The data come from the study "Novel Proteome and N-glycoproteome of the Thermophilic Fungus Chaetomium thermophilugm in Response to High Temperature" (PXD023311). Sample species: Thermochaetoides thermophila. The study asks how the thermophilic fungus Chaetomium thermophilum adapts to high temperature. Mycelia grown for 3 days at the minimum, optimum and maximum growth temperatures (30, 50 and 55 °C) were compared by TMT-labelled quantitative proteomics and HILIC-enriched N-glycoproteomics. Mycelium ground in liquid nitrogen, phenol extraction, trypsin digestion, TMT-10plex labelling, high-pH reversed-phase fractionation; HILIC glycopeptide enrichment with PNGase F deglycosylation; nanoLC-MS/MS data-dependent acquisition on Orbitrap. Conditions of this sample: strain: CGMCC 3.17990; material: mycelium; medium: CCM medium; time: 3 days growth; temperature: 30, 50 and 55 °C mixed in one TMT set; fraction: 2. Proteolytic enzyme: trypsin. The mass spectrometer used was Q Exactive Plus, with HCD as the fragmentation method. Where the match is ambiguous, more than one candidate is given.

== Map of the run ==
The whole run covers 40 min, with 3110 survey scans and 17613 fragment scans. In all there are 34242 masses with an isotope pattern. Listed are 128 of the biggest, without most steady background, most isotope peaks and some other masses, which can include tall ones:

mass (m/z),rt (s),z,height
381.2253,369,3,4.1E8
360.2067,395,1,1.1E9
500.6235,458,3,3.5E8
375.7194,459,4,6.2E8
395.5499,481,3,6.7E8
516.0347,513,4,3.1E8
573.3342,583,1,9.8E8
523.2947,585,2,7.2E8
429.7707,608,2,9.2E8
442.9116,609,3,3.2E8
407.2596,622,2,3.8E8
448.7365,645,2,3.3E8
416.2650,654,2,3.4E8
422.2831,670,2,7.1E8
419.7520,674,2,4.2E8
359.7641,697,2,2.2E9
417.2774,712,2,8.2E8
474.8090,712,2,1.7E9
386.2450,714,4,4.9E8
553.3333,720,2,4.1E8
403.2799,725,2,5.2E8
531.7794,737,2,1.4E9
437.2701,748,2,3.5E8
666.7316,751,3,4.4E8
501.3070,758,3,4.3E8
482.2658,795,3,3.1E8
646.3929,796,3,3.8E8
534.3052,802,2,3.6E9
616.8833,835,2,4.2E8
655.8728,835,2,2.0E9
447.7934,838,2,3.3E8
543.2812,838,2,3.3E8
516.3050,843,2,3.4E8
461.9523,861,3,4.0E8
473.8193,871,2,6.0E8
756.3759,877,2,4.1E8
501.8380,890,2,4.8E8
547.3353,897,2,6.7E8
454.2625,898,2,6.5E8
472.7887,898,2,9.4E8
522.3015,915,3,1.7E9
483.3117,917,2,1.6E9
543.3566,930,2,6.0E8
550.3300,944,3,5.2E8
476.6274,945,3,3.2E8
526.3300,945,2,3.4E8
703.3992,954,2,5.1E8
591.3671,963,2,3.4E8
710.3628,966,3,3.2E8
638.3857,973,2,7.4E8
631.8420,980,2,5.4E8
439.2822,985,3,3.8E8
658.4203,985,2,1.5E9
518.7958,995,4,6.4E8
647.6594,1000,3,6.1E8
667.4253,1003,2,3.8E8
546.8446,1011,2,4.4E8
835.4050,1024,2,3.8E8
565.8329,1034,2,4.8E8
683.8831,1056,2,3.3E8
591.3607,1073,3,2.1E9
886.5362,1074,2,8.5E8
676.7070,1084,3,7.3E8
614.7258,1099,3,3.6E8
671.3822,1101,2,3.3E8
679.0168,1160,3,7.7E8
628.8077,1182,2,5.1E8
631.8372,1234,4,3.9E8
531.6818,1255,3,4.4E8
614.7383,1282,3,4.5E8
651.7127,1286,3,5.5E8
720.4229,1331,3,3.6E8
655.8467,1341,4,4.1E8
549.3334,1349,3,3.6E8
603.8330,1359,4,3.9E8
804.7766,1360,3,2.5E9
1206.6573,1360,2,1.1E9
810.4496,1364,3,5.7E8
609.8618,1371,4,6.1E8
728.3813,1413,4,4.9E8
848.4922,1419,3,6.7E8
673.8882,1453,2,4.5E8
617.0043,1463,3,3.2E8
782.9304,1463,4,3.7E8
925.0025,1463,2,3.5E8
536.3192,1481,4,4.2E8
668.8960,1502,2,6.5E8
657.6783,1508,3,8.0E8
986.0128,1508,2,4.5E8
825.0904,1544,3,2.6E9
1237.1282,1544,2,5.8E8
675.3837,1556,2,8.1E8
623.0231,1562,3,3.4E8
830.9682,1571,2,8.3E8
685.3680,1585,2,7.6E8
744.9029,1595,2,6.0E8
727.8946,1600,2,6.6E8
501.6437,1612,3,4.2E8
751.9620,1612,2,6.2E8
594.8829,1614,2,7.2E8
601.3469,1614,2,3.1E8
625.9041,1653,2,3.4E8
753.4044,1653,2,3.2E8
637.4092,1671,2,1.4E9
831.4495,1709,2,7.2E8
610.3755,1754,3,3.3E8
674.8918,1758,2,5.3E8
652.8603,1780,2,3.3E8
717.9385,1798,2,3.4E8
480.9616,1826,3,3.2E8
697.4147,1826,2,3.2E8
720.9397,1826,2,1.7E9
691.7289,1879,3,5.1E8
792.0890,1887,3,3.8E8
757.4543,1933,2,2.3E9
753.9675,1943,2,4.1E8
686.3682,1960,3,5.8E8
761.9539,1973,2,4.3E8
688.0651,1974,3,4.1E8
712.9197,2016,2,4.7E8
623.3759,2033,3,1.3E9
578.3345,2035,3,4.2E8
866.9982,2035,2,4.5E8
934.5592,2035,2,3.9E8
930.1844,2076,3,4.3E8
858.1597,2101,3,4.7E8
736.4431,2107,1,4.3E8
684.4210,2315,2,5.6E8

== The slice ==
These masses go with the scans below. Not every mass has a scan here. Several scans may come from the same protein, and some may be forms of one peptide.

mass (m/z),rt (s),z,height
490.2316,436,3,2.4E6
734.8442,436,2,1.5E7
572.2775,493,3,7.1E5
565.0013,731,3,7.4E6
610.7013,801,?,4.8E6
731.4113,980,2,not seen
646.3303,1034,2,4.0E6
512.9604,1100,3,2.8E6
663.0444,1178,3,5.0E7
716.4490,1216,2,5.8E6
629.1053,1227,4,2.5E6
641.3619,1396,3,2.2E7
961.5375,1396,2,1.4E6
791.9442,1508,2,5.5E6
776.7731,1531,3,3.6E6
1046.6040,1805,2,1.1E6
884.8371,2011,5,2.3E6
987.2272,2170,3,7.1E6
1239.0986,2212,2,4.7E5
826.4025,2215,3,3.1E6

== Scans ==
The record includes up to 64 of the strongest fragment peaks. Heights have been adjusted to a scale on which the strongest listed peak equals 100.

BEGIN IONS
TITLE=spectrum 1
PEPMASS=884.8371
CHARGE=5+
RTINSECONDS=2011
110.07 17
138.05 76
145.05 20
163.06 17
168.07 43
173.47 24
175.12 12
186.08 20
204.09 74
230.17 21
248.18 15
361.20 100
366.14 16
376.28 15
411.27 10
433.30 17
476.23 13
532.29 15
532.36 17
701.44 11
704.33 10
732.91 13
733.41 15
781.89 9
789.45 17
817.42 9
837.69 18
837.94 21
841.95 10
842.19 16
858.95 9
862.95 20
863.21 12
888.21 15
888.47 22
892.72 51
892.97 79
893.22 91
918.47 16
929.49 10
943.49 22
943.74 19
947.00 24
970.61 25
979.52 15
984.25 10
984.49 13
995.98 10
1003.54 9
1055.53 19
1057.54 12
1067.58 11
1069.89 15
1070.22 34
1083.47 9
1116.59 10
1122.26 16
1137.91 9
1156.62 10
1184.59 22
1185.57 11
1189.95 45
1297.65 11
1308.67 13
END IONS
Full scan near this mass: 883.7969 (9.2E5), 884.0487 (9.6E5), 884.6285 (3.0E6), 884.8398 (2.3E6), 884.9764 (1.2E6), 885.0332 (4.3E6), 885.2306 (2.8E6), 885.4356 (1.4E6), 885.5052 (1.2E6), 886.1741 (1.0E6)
Peak annotations: 361.20 -> y2 | 893.22 -> Y1⁴⁺ iso2 | 892.97 -> Y1⁴⁺ iso1 | 138.05 -> HexNAc fragment oxonium | 204.09 -> HexNAc oxonium | 892.72 -> Y1⁴⁺ | 1189.95 -> Y1³⁺ | 168.07 -> HexNAc-2H2O oxonium | 943.49 -> Y2⁴⁺ | 230.17 -> cleaved tag | 186.08 -> HexNAc-H2O oxonium | 943.74 -> Y2⁴⁺ iso1 | 1055.53 -> y8 | 110.07 -> imm. H | 842.19 -> Y0⁴⁺ iso1 | 918.47 -> y7 | 366.14 -> HexHexNAc oxonium | 1122.26 -> Y0³⁺ | 476.23 -> y3 | 175.12 -> y1 | 1297.65 -> y10 | 704.33 -> y5 | 411.27 -> b3²⁺ | 841.95 -> Y0⁴⁺ | 995.98 -> y17²⁺ | 781.89 -> y13²⁺ | 817.42 -> y6
Rank 1: [+229.1629]-AK[+229.1629]YPN[+1054.3700]GTAIAEDIAGHLEHTIIDDWR as its M+1 isotope [0.90]
From: Putative thij/pfpi family protein (CTHT_0002180, G0RZ96, Chaetomium thermophilum)

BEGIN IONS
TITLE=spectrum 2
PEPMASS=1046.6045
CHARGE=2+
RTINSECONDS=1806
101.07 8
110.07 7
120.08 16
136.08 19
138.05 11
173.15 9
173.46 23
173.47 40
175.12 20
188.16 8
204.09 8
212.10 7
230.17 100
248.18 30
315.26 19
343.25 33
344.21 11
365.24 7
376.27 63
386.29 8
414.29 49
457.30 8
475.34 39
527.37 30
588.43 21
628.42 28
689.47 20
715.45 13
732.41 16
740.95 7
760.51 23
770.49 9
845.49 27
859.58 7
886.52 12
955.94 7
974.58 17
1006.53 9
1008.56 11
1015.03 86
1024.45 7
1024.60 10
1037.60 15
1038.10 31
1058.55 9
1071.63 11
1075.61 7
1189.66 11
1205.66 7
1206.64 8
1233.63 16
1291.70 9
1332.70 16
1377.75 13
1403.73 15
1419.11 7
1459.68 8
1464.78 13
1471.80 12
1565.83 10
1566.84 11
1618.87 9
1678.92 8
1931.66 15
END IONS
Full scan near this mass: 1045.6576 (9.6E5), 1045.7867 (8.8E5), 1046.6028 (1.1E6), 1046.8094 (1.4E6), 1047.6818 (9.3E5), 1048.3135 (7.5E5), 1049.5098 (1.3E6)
Peak annotations: 230.17 -> cleaved tag | 376.27 -> y1 | 414.29 -> b2 | 475.34 -> y2 | 343.25 -> b1 | 1038.10 -> precursor-NH3²⁺ | 527.37 -> b3 | 628.42 -> b4 | 760.51 -> y5 | 588.43 -> y3 | 689.47 -> y4 | 315.26 -> a1 | 1233.63 -> b9 | 1332.70 -> b10 | 1403.73 -> b11 | 1037.60 -> precursor-H2O²⁺ | 1464.78 -> y11 | 1377.75 -> y10 | 715.45 -> b5 | 886.52 -> b7 | 1566.84 -> y12 iso1 | 1189.66 -> y8-NH3 | 1565.83 -> y12 | 386.29 -> a2 | 1678.92 -> y13 | 859.58 -> y6
Rank 1: [+229.1629]-IALTSGNW[+31.9898]EVATIVK[+229.1629] [0.90]
From: Probable dipeptidyl-aminopeptidase B (CTHT_0021920, G0S3Y9, Chaetomium thermophilum)

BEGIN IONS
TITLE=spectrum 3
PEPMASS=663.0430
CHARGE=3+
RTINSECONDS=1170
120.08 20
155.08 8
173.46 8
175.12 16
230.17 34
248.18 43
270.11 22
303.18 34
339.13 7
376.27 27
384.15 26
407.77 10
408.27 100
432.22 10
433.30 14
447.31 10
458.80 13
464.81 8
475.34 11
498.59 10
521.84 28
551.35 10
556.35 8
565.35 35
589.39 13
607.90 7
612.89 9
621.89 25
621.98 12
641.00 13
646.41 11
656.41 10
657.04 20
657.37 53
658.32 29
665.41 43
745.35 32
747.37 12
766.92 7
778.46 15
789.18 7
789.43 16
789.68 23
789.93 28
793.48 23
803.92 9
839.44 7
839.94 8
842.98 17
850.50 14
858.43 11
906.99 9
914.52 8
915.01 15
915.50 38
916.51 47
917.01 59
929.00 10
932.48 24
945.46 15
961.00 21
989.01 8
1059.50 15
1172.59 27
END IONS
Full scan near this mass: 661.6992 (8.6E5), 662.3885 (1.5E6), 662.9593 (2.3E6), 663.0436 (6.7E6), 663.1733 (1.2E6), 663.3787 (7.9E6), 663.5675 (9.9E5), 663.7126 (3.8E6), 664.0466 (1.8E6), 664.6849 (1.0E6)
Peak annotations: 408.27 -> b3²⁺ | 657.37 -> precursor-NH3³⁺ | 665.41 -> b8²⁺ | 565.35 -> b6²⁺ | 230.17 -> cleaved tag | 303.18 -> y2 | 745.35 -> y6 | 658.32 -> y5 | 521.84 -> b5²⁺ | 1172.59 -> y10 | 621.89 -> b7²⁺ | 657.04 -> precursor-H2O³⁺ | 842.98 -> b11²⁺ | 175.12 -> y1 | 1059.50 -> y9 | 778.46 -> b10²⁺ | 945.46 -> y8 | 858.43 -> y7 | 432.22 -> y3 | 656.41 -> b8-H2O²⁺ | 612.89 -> b7-H2O²⁺ | 464.81 -> b4²⁺ | 556.35 -> b6-H2O²⁺
Rank 1: [+229.1629]-K[+229.1629]IDINSLSPEEQR [0.99]
From: mRNA stability protein (CTHT_0046210, G0S9K5, Chaetomium thermophilum)

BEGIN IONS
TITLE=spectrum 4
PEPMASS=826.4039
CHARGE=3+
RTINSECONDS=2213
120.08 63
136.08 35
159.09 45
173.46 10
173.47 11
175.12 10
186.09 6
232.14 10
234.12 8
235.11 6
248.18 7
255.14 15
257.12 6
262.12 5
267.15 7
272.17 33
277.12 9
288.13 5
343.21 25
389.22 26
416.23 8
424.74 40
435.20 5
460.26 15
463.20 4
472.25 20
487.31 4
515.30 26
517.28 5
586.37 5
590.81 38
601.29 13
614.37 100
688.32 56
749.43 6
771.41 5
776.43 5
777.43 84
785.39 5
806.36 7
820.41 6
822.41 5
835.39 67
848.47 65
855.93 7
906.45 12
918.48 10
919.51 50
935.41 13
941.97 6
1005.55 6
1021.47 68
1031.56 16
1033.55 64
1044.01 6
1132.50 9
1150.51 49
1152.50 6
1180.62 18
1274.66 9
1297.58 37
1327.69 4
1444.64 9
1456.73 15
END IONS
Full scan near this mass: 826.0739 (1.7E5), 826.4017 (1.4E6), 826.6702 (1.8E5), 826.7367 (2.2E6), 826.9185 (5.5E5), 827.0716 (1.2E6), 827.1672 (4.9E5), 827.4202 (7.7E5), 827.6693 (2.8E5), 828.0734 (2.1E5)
Peak annotations: 614.37 -> b4 | 777.43 -> b5 | 1021.47 -> y8 | 835.39 -> y7 | 848.47 -> b6 | 1033.55 -> b8 | 120.08 -> imm. F | 688.32 -> y6 | 919.51 -> b7 | 1150.51 -> y9 | 159.09 -> imm. W | 1297.58 -> y10 | 136.08 -> imm. Y | 272.17 -> y2 | 515.30 -> b3 | 343.21 -> y3 | 472.25 -> y4 | 1180.62 -> b9 | 1456.73 -> b11 | 255.14 -> y2-NH3 | 601.29 -> y5 | 175.12 -> y1 | 277.12 -> internal FE | 1444.64 -> y11 | 1132.50 -> y9-H2O | 234.12 -> internal NF-CO | 416.23 -> b2 | 806.36 -> y13-H2O²⁺ | 257.12 -> internal AAN | 186.09 -> internal AN | 1005.55 -> a8 | 235.11 -> internal YA | 749.43 -> a5 | 586.37 -> a4 | 262.12 -> internal NF | 487.31 -> a3 | 463.20 -> internal FEW | 1327.69 -> b10
Rank 1: [+229.1629]-GEVVYAANFFEWFSEEAPR [0.99]
From: Succinate-semialdehyde dehydrogenase (CTHT_0073510, G0SHV5, Chaetomium thermophilum)

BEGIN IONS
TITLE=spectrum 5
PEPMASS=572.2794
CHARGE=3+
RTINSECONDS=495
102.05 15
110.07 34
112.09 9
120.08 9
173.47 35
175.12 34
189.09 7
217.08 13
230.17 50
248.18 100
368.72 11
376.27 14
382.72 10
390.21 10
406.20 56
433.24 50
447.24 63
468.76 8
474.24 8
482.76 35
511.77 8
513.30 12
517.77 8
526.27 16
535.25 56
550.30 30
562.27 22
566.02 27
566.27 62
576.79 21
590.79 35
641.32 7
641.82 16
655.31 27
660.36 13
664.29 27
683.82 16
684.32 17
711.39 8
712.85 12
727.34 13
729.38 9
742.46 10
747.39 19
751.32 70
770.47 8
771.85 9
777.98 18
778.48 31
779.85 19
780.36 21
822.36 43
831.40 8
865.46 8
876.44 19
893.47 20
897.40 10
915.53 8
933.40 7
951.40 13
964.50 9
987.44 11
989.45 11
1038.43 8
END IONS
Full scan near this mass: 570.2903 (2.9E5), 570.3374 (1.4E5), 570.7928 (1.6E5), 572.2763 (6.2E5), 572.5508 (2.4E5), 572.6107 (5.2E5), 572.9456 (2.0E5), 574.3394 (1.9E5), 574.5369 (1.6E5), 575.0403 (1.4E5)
Peak annotations: 751.32 -> y7 | 447.24 -> b6²⁺ | 566.27 -> precursor-H2O³⁺ | 406.20 -> y4 | 535.25 -> y5 | 230.17 -> cleaved tag | 822.36 -> y8 | 482.76 -> b7²⁺ | 590.79 -> b9²⁺ | 175.12 -> y1 | 664.29 -> y6 | 655.31 -> b10²⁺ | 893.47 -> b6 | 876.44 -> b6-NH3 | 747.39 -> b5-NH3 | 684.32 -> b11²⁺ iso1 | 526.27 -> b8²⁺ | 683.82 -> b11²⁺ | 102.05 -> imm. E | 951.40 -> y9 | 660.36 -> b4-NH3 | 727.34 -> b12²⁺ | 217.08 -> internal SE | 513.30 -> b3-NH3 | 382.72 -> b5²⁺ | 964.50 -> b7 | 112.09 -> imm. R-NH3 | 120.08 -> imm. F | 1038.43 -> y10 | 474.24 -> b7-NH3²⁺ | 189.09 -> internal SE-CO
Rank 1: [+229.1629]-RGSFSEASEEGSSR [0.99]
From: Phosphatidate cytidylyltransferase (CTHT_0064720, G0SG19, Chaetomium thermophilum)

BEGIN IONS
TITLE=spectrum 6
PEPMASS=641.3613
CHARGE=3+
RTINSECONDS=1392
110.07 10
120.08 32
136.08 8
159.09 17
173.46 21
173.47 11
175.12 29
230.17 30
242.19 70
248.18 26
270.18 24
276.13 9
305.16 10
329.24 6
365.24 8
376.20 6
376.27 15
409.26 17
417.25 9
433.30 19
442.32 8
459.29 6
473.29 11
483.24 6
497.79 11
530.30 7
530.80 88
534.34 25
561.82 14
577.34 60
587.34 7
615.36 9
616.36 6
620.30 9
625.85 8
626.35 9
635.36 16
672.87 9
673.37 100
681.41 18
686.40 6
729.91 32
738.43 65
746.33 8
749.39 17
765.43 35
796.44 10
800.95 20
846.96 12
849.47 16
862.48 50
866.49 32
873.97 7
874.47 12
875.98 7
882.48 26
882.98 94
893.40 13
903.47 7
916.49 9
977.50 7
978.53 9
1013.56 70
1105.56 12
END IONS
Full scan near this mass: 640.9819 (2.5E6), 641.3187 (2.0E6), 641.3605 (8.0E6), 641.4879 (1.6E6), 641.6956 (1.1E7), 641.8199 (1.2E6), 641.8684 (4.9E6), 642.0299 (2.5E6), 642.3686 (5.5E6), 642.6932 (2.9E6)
Peak annotations: 673.37 -> b9²⁺ | 530.80 -> b6²⁺ | 577.34 -> y5 | 862.48 -> y8 | 765.43 -> b11²⁺ | 729.91 -> b10²⁺ | 120.08 -> imm. F | 230.17 -> cleaved tag | 175.12 -> y1 | 800.95 -> b12²⁺ | 409.26 -> b3²⁺ | 749.39 -> y7 | 635.36 -> precursor-H2O³⁺ | 1105.56 -> y11 | 473.29 -> b5²⁺ | 305.16 -> y2-NH3 | 796.44 -> y13²⁺ | 615.36 -> internal K[+229.1629]EGA | 977.50 -> y9 | 587.34 -> b7²⁺ | 376.20 -> y3-NH3
Rank 1: [+229.1629]-TK[+229.1629]EGADLGDLAAFR [0.99]
From: Putative cell fusion protein (CTHT_0014600, G0S1S1, Chaetomium thermophilum)

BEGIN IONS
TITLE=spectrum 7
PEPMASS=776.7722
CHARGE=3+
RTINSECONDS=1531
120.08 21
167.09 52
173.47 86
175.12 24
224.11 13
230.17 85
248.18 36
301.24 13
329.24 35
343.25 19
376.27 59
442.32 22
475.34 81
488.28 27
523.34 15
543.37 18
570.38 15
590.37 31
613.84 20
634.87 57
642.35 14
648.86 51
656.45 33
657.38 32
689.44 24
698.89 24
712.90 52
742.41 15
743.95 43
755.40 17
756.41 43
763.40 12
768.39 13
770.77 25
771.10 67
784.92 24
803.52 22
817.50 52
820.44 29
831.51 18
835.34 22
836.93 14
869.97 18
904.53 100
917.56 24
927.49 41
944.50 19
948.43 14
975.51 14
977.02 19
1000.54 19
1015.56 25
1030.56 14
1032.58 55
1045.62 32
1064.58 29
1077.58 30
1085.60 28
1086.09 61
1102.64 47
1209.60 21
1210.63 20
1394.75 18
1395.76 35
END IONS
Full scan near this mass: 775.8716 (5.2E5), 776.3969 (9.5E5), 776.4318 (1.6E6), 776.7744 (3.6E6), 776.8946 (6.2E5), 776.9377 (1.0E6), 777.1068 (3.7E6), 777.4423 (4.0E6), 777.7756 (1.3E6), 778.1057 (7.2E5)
Peak annotations: 904.53 -> y7 | 230.17 -> cleaved tag | 475.34 -> y2 | 771.10 -> precursor-NH3³⁺ | 376.27 -> y1 | 1032.58 -> y8 | 817.50 -> y6 | 712.90 -> b10²⁺ | 648.86 -> b9²⁺ | 1102.64 -> b8 | 756.41 -> b11²⁺ | 927.49 -> b15²⁺ | 329.24 -> b1 | 656.45 -> b4 | 1045.62 -> b7 | 590.37 -> y3 | 820.44 -> b13²⁺ | 1015.56 -> y8-NH3 | 770.77 -> precursor-H2O³⁺ | 784.92 -> b12²⁺ | 917.56 -> b6 | 689.44 -> y4 | 442.32 -> b2 | 803.52 -> b5 | 120.08 -> imm. F | 613.84 -> y9²⁺ | 1000.54 -> y16²⁺ | 977.02 -> b16²⁺ | 543.37 -> b3 | 869.97 -> b14²⁺ | 836.93 -> y13²⁺ | 642.35 -> y10²⁺ | 301.24 -> a1 | 763.40 -> y12²⁺
Rank 1: [+229.1629]-VLTLFNQGH[+57.0215]QSGAVDVK[+229.1629] [0.90]
From: Alcohol dehydrogenase-like protein (CTHT_0049370, G0SB93, Chaetomium thermophilum)

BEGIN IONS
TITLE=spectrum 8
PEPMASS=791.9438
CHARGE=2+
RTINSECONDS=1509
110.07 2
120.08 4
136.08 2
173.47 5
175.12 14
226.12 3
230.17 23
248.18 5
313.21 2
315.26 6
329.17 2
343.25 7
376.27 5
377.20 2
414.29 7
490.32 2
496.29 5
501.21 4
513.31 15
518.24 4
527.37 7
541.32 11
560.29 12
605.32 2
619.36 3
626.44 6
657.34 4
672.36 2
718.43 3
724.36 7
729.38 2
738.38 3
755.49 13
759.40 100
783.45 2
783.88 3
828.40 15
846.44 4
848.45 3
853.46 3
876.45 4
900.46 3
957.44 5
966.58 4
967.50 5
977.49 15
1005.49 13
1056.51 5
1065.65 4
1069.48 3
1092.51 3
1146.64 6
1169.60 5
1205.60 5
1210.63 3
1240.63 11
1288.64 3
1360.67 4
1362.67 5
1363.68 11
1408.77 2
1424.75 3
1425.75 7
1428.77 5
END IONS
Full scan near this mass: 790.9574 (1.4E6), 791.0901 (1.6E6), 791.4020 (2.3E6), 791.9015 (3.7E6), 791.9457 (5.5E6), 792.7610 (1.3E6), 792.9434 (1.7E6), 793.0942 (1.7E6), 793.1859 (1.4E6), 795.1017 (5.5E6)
Peak annotations: 230.17 -> cleaved tag | 828.40 -> y7 | 175.12 -> y1 | 755.49 -> b5 | 1240.63 -> y11 | 343.25 -> b1 | 527.37 -> b3 | 414.29 -> b2 | 626.44 -> b4 | 315.26 -> a1 | 1056.51 -> y9 | 1169.60 -> y10 | 957.44 -> y8 | 1065.65 -> b8 | 966.58 -> b7 | 501.21 -> y4-NH3 | 518.24 -> y4 | 1408.77 -> b11
Rank 1: [+229.1629]-IALVEPNVPMDR [0.99]
From: Delta(24)-sterol reductase (CTHT_0043670, G0S8W5, Chaetomium thermophilum)

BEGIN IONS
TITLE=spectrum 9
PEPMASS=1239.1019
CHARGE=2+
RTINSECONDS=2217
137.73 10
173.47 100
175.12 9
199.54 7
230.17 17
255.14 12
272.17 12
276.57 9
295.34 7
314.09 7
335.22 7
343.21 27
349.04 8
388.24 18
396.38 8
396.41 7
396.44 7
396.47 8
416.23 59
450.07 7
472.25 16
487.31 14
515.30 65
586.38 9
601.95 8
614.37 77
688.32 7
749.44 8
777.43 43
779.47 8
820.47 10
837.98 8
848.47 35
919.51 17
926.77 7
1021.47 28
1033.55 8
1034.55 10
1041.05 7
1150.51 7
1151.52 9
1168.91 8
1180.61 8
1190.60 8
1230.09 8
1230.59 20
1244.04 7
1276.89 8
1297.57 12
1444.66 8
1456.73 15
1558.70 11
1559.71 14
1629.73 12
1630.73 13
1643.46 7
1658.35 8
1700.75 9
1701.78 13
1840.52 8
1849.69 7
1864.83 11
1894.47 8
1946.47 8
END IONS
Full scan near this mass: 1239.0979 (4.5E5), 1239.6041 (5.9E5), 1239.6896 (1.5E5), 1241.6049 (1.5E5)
Same neutral mass as scan 4, at another charge and at about the same time. Shared peaks include scan 4's y2, y3, y4, y6, y8, y9, y10 and y11.
Peak annotations: 614.37 -> b4 | 515.30 -> b3 | 416.23 -> b2 | 777.43 -> b5 | 848.47 -> b6 | 1021.47 -> y8 | 343.21 -> y3 | 1230.59 -> precursor-NH3²⁺ | 388.24 -> a2 | 230.17 -> cleaved tag | 919.51 -> b7 | 472.25 -> y4 | 1456.73 -> b11 | 487.31 -> a3 | 1559.71 -> y12 iso1 | 1630.73 -> y13 iso1 | 272.17 -> y2 | 255.14 -> y2-NH3 | 1629.73 -> y13 | 1297.57 -> y10 | 1558.70 -> y12 | 820.47 -> a6 | 175.12 -> y1 | 1151.52 -> y9 iso1 | 1700.75 -> y14 | 586.38 -> a4 | 1180.61 -> b9 | 1230.09 -> precursor-H2O²⁺ | 1444.66 -> y11 | 1033.55 -> b8 | 1150.51 -> y9 | 688.32 -> y6
Rank 1: [+229.1629]-GEVVYAANFFEWFSEEAPR [0.99]
From: Succinate-semialdehyde dehydrogenase (CTHT_0073510, G0SHV5, Chaetomium thermophilum)

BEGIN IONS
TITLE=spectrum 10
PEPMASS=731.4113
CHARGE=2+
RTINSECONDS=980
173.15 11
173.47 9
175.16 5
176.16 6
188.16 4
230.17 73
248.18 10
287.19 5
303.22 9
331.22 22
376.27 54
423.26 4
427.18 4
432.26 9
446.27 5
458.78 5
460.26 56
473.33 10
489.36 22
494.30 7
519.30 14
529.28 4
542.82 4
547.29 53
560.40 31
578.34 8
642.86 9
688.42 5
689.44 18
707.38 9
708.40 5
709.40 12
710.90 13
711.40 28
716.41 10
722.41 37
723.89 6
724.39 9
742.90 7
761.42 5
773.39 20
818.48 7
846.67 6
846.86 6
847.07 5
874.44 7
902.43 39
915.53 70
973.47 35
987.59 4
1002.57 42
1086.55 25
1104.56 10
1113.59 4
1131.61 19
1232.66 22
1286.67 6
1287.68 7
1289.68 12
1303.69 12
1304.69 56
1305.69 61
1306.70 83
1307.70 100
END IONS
Peak annotations: 230.17 -> cleaved tag | 915.53 -> y6 | 460.26 -> b2 | 376.27 -> y1 | 547.29 -> b3 | 1002.57 -> y7 | 902.43 -> b6 | 722.41 -> precursor-H2O²⁺ | 973.47 -> b7 | 560.40 -> y3 | 1086.55 -> b8 | 489.36 -> y2 | 331.22 -> b1 | 773.39 -> b5 | 1131.61 -> y8 | 689.44 -> y4 | 519.30 -> a3 | 432.26 -> a2 | 303.22 -> a1 | 818.48 -> y5 | 874.44 -> a6 | 427.18 -> internal PEEA | 1113.59 -> y8-H2O | 529.28 -> b3-H2O
Rank 1: [+229.1629]-TESPEEALK[+229.1629] [0.99]
From: GrpE protein homolog (CTHT_0016060, G0S257, Chaetomium thermophilum)

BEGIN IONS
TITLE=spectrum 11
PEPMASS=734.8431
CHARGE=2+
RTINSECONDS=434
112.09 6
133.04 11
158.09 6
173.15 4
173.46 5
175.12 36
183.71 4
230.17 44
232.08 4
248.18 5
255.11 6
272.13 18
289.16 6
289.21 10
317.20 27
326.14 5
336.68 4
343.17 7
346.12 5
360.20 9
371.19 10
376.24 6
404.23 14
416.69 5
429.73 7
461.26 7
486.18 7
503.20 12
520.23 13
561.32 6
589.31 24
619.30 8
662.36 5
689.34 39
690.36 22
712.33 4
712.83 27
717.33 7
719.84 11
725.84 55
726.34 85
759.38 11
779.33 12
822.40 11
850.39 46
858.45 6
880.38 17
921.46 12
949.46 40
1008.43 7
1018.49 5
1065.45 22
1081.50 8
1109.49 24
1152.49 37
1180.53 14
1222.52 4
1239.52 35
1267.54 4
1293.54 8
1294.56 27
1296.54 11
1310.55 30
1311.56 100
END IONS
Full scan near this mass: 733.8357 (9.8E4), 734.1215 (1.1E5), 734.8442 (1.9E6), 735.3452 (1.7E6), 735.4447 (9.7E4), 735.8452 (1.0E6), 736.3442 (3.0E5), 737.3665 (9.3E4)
Peak annotations: 726.34 -> precursor-NH3²⁺ | 725.84 -> precursor-H2O²⁺ | 850.39 -> b6 | 230.17 -> cleaved tag | 949.46 -> b7 | 1152.49 -> y10 | 175.12 -> y1 | 317.20 -> b1 | 1294.56 -> b10 | 589.31 -> b4 | 1109.49 -> b8 | 690.36 -> b5 | 1065.45 -> y9 | 272.13 -> y2-NH3 | 880.38 -> y7 | 1180.53 -> b9 | 404.23 -> b2 | 520.23 -> y4 | 503.20 -> y4-NH3 | 779.33 -> y6 | 921.46 -> a7 | 133.04 -> imm. C(cam) | 822.40 -> a6 | 289.21 -> a1 | 360.20 -> y3 | 619.30 -> y5 | 1081.50 -> a8 | 1008.43 -> y8 | 343.17 -> y3-NH3 | 461.26 -> b3 | 158.09 -> y1-NH3 | 561.32 -> a4 | 376.24 -> a2 | 112.09 -> imm. R-NH3 | 289.16 -> y2 | 662.36 -> a5 | 346.12 -> internal C[+57.0215]AN | 232.08 -> internal C[+57.0215]A
Rank 1: [+229.1629]-SSGQTC[+57.0215]VC[+57.0215]ANR [0.99]
From: Succinate-semialdehyde dehydrogenase (CTHT_0073510, G0SHV5, Chaetomium thermophilum)

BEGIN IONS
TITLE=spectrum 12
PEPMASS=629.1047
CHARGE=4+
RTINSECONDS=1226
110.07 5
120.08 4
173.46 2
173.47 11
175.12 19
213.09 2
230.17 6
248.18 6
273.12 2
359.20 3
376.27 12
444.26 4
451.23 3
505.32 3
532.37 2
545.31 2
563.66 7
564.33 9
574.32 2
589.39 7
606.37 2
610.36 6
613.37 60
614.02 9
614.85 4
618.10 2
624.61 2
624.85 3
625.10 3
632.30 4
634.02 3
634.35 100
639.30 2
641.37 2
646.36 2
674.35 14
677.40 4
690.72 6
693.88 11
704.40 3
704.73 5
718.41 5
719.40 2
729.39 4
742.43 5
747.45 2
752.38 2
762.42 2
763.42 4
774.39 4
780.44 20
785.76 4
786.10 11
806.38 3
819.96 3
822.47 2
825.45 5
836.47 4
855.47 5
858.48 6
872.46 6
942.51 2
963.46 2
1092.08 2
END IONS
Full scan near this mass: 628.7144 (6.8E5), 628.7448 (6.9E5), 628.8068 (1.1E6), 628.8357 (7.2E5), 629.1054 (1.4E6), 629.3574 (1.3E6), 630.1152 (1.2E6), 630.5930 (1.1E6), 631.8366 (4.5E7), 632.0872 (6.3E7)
Peak annotations: 634.35 -> b16³⁺ | 613.37 -> y5 | 780.44 -> b20³⁺ | 175.12 -> y1 | 674.35 -> b4 | 693.88 -> y13²⁺ | 614.02 -> y17³⁺ | 564.33 -> b8²⁺ | 563.66 -> b14³⁺ | 230.17 -> cleaved tag | 858.48 -> b6 | 690.72 -> y19³⁺ | 718.41 -> b12²⁺ | 704.73 -> b18³⁺ iso1 | 855.47 -> y16-NH3²⁺ | 825.45 -> y7 | 836.47 -> b14-NH3²⁺ | 444.26 -> b2 | 704.40 -> b18³⁺ | 624.85 -> precursor-NH3⁴⁺ | 819.96 -> y15-NH3²⁺ | 625.10 -> precursor-NH3⁴⁺ iso1 | 213.09 -> internal PD | 545.31 -> b3 | 641.37 -> b10²⁺ | 942.51 -> b16-NH3²⁺ | 646.36 -> a4 | 273.12 -> y2-NH3
Rank 1: [+229.1629]-VDTELAIRPGPGPRPDPILDR [0.99]
From: C2H2-type domain-containing protein (CTHT_0049900, G0SBD8, Chaetomium thermophilum)

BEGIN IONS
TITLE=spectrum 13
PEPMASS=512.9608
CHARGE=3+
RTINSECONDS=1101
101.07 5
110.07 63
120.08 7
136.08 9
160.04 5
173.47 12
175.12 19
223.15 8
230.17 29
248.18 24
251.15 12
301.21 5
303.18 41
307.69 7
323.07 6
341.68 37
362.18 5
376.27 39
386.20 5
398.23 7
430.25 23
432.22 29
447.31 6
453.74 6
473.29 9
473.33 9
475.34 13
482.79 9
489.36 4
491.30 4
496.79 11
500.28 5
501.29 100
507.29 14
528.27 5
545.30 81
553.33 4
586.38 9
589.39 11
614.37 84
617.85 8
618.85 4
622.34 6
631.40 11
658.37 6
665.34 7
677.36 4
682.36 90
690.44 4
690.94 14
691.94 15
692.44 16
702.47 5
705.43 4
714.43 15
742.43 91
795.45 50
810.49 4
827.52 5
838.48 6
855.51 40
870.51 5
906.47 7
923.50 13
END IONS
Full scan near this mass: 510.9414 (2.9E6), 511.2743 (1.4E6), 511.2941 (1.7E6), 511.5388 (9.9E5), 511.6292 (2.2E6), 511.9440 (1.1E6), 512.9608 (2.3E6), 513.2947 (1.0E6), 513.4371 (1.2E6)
Peak annotations: 501.29 -> b3 | 742.43 -> b5 | 682.36 -> y5 | 614.37 -> b4 | 545.30 -> y4 | 110.07 -> imm. H | 795.45 -> y6 | 303.18 -> y2 | 855.51 -> b6 | 341.68 -> y5²⁺ | 230.17 -> cleaved tag | 432.22 -> y3 | 430.25 -> b2 | 175.12 -> y1 | 714.43 -> a5 | 507.29 -> precursor-NH3³⁺ | 923.50 -> y7 | 251.15 -> internal LH | 496.79 -> b7²⁺ | 473.29 -> a3 | 586.38 -> a4 | 223.15 -> internal LH-CO | 617.85 -> b9²⁺ | 906.47 -> y7-NH3 | 665.34 -> y5-NH3 | 398.23 -> y6²⁺ | 453.74 -> y7-NH3²⁺ | 838.48 -> b6-NH3 | 827.52 -> a6 | 101.07 -> imm. Q | 301.21 -> b1 | 528.27 -> y4-NH3 | 553.33 -> b8²⁺
Rank 1: [+229.1629]-AEALQLHLEQR [0.99]
From: ATP-dependent RNA helicase (CTHT_0030850, G0S463, Chaetomium thermophilum)

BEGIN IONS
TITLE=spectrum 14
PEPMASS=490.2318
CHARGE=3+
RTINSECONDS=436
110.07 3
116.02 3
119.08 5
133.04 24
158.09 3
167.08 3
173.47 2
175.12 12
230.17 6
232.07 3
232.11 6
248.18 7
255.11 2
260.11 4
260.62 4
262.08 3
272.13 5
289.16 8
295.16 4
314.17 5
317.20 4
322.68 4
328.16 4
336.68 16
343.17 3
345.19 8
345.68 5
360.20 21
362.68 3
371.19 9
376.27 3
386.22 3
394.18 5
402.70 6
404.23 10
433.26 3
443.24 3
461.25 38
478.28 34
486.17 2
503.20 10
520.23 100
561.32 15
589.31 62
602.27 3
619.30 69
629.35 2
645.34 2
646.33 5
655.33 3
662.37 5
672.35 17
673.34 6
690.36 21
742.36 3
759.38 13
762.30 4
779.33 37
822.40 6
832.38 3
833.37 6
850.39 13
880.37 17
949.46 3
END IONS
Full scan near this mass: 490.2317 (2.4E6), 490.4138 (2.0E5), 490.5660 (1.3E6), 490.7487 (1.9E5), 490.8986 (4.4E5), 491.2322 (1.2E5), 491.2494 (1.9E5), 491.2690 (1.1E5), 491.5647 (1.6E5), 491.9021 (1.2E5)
Same neutral mass as scan 11, in a different charge state and at about the same time. Shared peaks include scan 11's b7, y1, y2, y3, y4, y5, y6 and y7.
Peak annotations: 520.23 -> y4 | 619.30 -> y5 | 589.31 -> b4 | 461.25 -> b3 | 779.33 -> y6 | 133.04 -> imm. C(cam) | 690.36 -> b5 | 360.20 -> y3 | 672.35 -> b5-H2O | 880.37 -> y7 | 561.32 -> a4 | 850.39 -> b6 | 175.12 -> y1 | 404.23 -> b2 | 503.20 -> y4-NH3 | 289.16 -> y2 | 822.40 -> a6 | 232.11 -> internal C[+57.0215]V-CO | 833.37 -> b6-NH3 | 230.17 -> cleaved tag | 272.13 -> y2-NH3 | 662.37 -> a5 | 762.30 -> y6-NH3 | 260.11 -> internal C[+57.0215]V | 317.20 -> b1 | 260.62 -> y4²⁺ | 232.07 -> internal C[+57.0215]A | 602.27 -> y5-NH3 | 262.08 -> internal TC[+57.0215] | 386.22 -> b2-H2O | 832.38 -> b6-H2O | 343.17 -> y3-NH3 | 443.24 -> b3-H2O | 158.09 -> y1-NH3 | 433.26 -> a3 | 949.46 -> b7
Rank 1: [+229.1629]-SSGQTC[+57.0215]VC[+57.0215]ANR [0.99]
From: Succinate-semialdehyde dehydrogenase (CTHT_0073510, G0SHV5, Chaetomium thermophilum)

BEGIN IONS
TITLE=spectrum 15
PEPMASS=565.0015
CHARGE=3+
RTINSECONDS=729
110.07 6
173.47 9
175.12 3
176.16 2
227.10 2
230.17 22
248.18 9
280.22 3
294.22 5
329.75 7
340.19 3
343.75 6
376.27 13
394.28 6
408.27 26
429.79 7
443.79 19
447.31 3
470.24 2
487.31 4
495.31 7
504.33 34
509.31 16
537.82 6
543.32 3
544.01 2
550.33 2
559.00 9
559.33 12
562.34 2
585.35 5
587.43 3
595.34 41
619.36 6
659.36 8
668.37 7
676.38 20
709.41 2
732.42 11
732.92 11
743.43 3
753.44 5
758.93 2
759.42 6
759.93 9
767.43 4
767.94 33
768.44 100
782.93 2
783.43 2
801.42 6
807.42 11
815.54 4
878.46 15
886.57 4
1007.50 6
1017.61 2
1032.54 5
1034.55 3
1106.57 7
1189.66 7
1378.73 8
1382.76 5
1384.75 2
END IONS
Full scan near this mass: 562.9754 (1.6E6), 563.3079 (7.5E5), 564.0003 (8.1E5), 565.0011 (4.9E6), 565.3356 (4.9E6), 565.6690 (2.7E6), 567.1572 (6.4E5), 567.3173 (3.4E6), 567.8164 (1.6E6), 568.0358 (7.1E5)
Peak annotations: 595.34 -> b7²⁺ | 504.33 -> y2 | 408.27 -> b3²⁺ | 230.17 -> cleaved tag | 676.38 -> y4 | 443.79 -> b4²⁺ | 509.31 -> b5²⁺ | 878.46 -> y6 | 376.27 -> y1 | 559.33 -> precursor-NH3³⁺ | 807.42 -> y5 | 559.00 -> precursor-H2O³⁺ | 659.36 -> b8²⁺ | 1189.66 -> b7 | 1106.57 -> y8 | 619.36 -> y3 | 1007.50 -> y7 | 343.75 -> b2²⁺ | 537.82 -> b6²⁺ | 294.22 -> b1²⁺ | 487.31 -> y2-NH3 | 815.54 -> b3 | 886.57 -> b4 | 587.43 -> b1 | 1017.61 -> b5
Rank 1: [+229.1629]-K[+229.1629]VEAMGDQK[+229.1629] [0.99]
From: Protein arginine methyltransferase NDUFAF7 (CTHT_0070890, G0SFH9, Chaetomium thermophilum)

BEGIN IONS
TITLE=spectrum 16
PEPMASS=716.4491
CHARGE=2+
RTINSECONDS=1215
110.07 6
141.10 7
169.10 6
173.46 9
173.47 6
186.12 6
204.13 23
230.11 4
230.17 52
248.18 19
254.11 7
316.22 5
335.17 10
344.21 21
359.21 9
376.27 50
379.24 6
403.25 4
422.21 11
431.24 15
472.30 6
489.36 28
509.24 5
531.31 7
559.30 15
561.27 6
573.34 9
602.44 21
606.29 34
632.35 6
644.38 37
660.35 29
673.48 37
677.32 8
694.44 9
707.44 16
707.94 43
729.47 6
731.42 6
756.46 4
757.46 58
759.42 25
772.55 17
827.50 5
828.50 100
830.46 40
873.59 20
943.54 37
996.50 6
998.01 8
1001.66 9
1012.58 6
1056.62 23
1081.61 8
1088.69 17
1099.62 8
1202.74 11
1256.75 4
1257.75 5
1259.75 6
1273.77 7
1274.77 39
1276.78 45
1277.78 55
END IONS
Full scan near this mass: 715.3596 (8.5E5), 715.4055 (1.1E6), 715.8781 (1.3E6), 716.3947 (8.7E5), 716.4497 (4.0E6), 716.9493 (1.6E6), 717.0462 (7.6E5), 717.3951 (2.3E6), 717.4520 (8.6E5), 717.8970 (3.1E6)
Peak annotations: 230.17 -> cleaved tag | 376.27 -> y1 | 707.94 -> precursor-NH3²⁺ | 830.46 -> b6 | 943.54 -> b7 | 673.48 -> y4 | 660.35 -> b4 | 489.36 -> y2 | 759.42 -> b5 | 1056.62 -> b8 | 602.44 -> y3 | 344.21 -> b1 | 873.59 -> y6 | 772.55 -> y5 | 1088.69 -> y8 | 707.44 -> precursor-H2O²⁺ | 431.24 -> b2 | 559.30 -> b3 | 1001.66 -> y7 | 531.31 -> a3 | 731.42 -> a5 | 632.35 -> a4 | 316.22 -> a1 | 230.11 -> internal QT | 403.25 -> a2
Rank 1: [+229.1629]-NSQTVALLK[+229.1629] [0.99]
From: Putative cell fusion protein (CTHT_0014600, G0S1S1, Chaetomium thermophilum)

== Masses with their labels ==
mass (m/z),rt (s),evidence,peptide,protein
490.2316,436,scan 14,[+229.1629]-SSGQTC[+57.0215]VC[+57.0215]ANR,Succinate-semialdehyde dehydrogenase (G0SHV5)
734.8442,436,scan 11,[+229.1629]-SSGQTC[+57.0215]VC[+57.0215]ANR,Succinate-semialdehyde dehydrogenase (G0SHV5)
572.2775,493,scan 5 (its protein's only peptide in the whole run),[+229.1629]-RGSFSEASEEGSSR,Phosphatidate cytidylyltransferase (G0SG19) (rests on one peptide)
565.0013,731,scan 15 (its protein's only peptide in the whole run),[+229.1629]-K[+229.1629]VEAMGDQK[+229.1629],Protein arginine methyltransferase NDUFAF7 (G0SFH9) (rests on one peptide)
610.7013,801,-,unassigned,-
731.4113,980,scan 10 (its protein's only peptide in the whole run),[+229.1629]-TESPEEALK[+229.1629],GrpE protein homolog (G0S257) (rests on one peptide)
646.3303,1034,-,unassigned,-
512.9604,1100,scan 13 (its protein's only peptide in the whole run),[+229.1629]-AEALQLHLEQR,ATP-dependent RNA helicase (G0S463) (rests on one peptide)
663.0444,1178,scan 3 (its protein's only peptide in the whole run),[+229.1629]-K[+229.1629]IDINSLSPEEQR,mRNA stability protein (G0S9K5) (rests on one peptide)
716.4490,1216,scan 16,[+229.1629]-NSQTVALLK[+229.1629],Putative cell fusion protein (G0S1S1)
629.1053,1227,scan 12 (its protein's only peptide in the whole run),[+229.1629]-VDTELAIRPGPGPRPDPILDR,C2H2-type domain-containing protein (G0SBD8) (rests on one peptide)
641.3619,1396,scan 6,[+229.1629]-TK[+229.1629]EGADLGDLAAFR,Putative cell fusion protein (G0S1S1)
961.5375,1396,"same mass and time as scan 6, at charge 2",[+229.1629]-TK[+229.1629]EGADLGDLAAFR,Putative cell fusion protein (G0S1S1)
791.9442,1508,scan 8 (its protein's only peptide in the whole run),[+229.1629]-IALVEPNVPMDR,Delta(24)-sterol reductase (G0S8W5) (rests on one peptide)
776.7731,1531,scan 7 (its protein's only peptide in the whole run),[+229.1629]-VLTLFNQGH[+57.0215]QSGAVDVK[+229.1629],Alcohol dehydrogenase-like protein (G0SB93) (rests on one peptide)
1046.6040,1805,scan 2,[+229.1629]-IALTSGNW[+31.9898]EVATIVK[+229.1629],Probable dipeptidyl-aminopeptidase B (G0S3Y9)
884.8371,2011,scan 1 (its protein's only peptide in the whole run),[+229.1629]-AK[+229.1629]YPN[+1054.3700]GTAIAEDIAGHLEHTIIDDWR as its M+1 isotope,Putative thij/pfpi family protein (G0RZ96) (rests on one peptide)
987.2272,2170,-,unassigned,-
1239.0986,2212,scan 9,[+229.1629]-GEVVYAANFFEWFSEEAPR,Succinate-semialdehyde dehydrogenase (G0SHV5)
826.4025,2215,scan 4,[+229.1629]-GEVVYAANFFEWFSEEAPR,Succinate-semialdehyde dehydrogenase (G0SHV5)

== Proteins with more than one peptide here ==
- Scans 4, 9, 11 and 14: 2 peptides of Succinate-semialdehyde dehydrogenase (CTHT_0073510, G0SHV5, Chaetomium thermophilum). These scans cover residues 111-129 and 290-300 of its 495 residues.
- Scans 6 and 16: 2 peptides of Putative cell fusion protein (CTHT_0014600, G0S1S1, Chaetomium thermophilum). These scans cover residues 373-386 and 685-693 of its 1512 residues.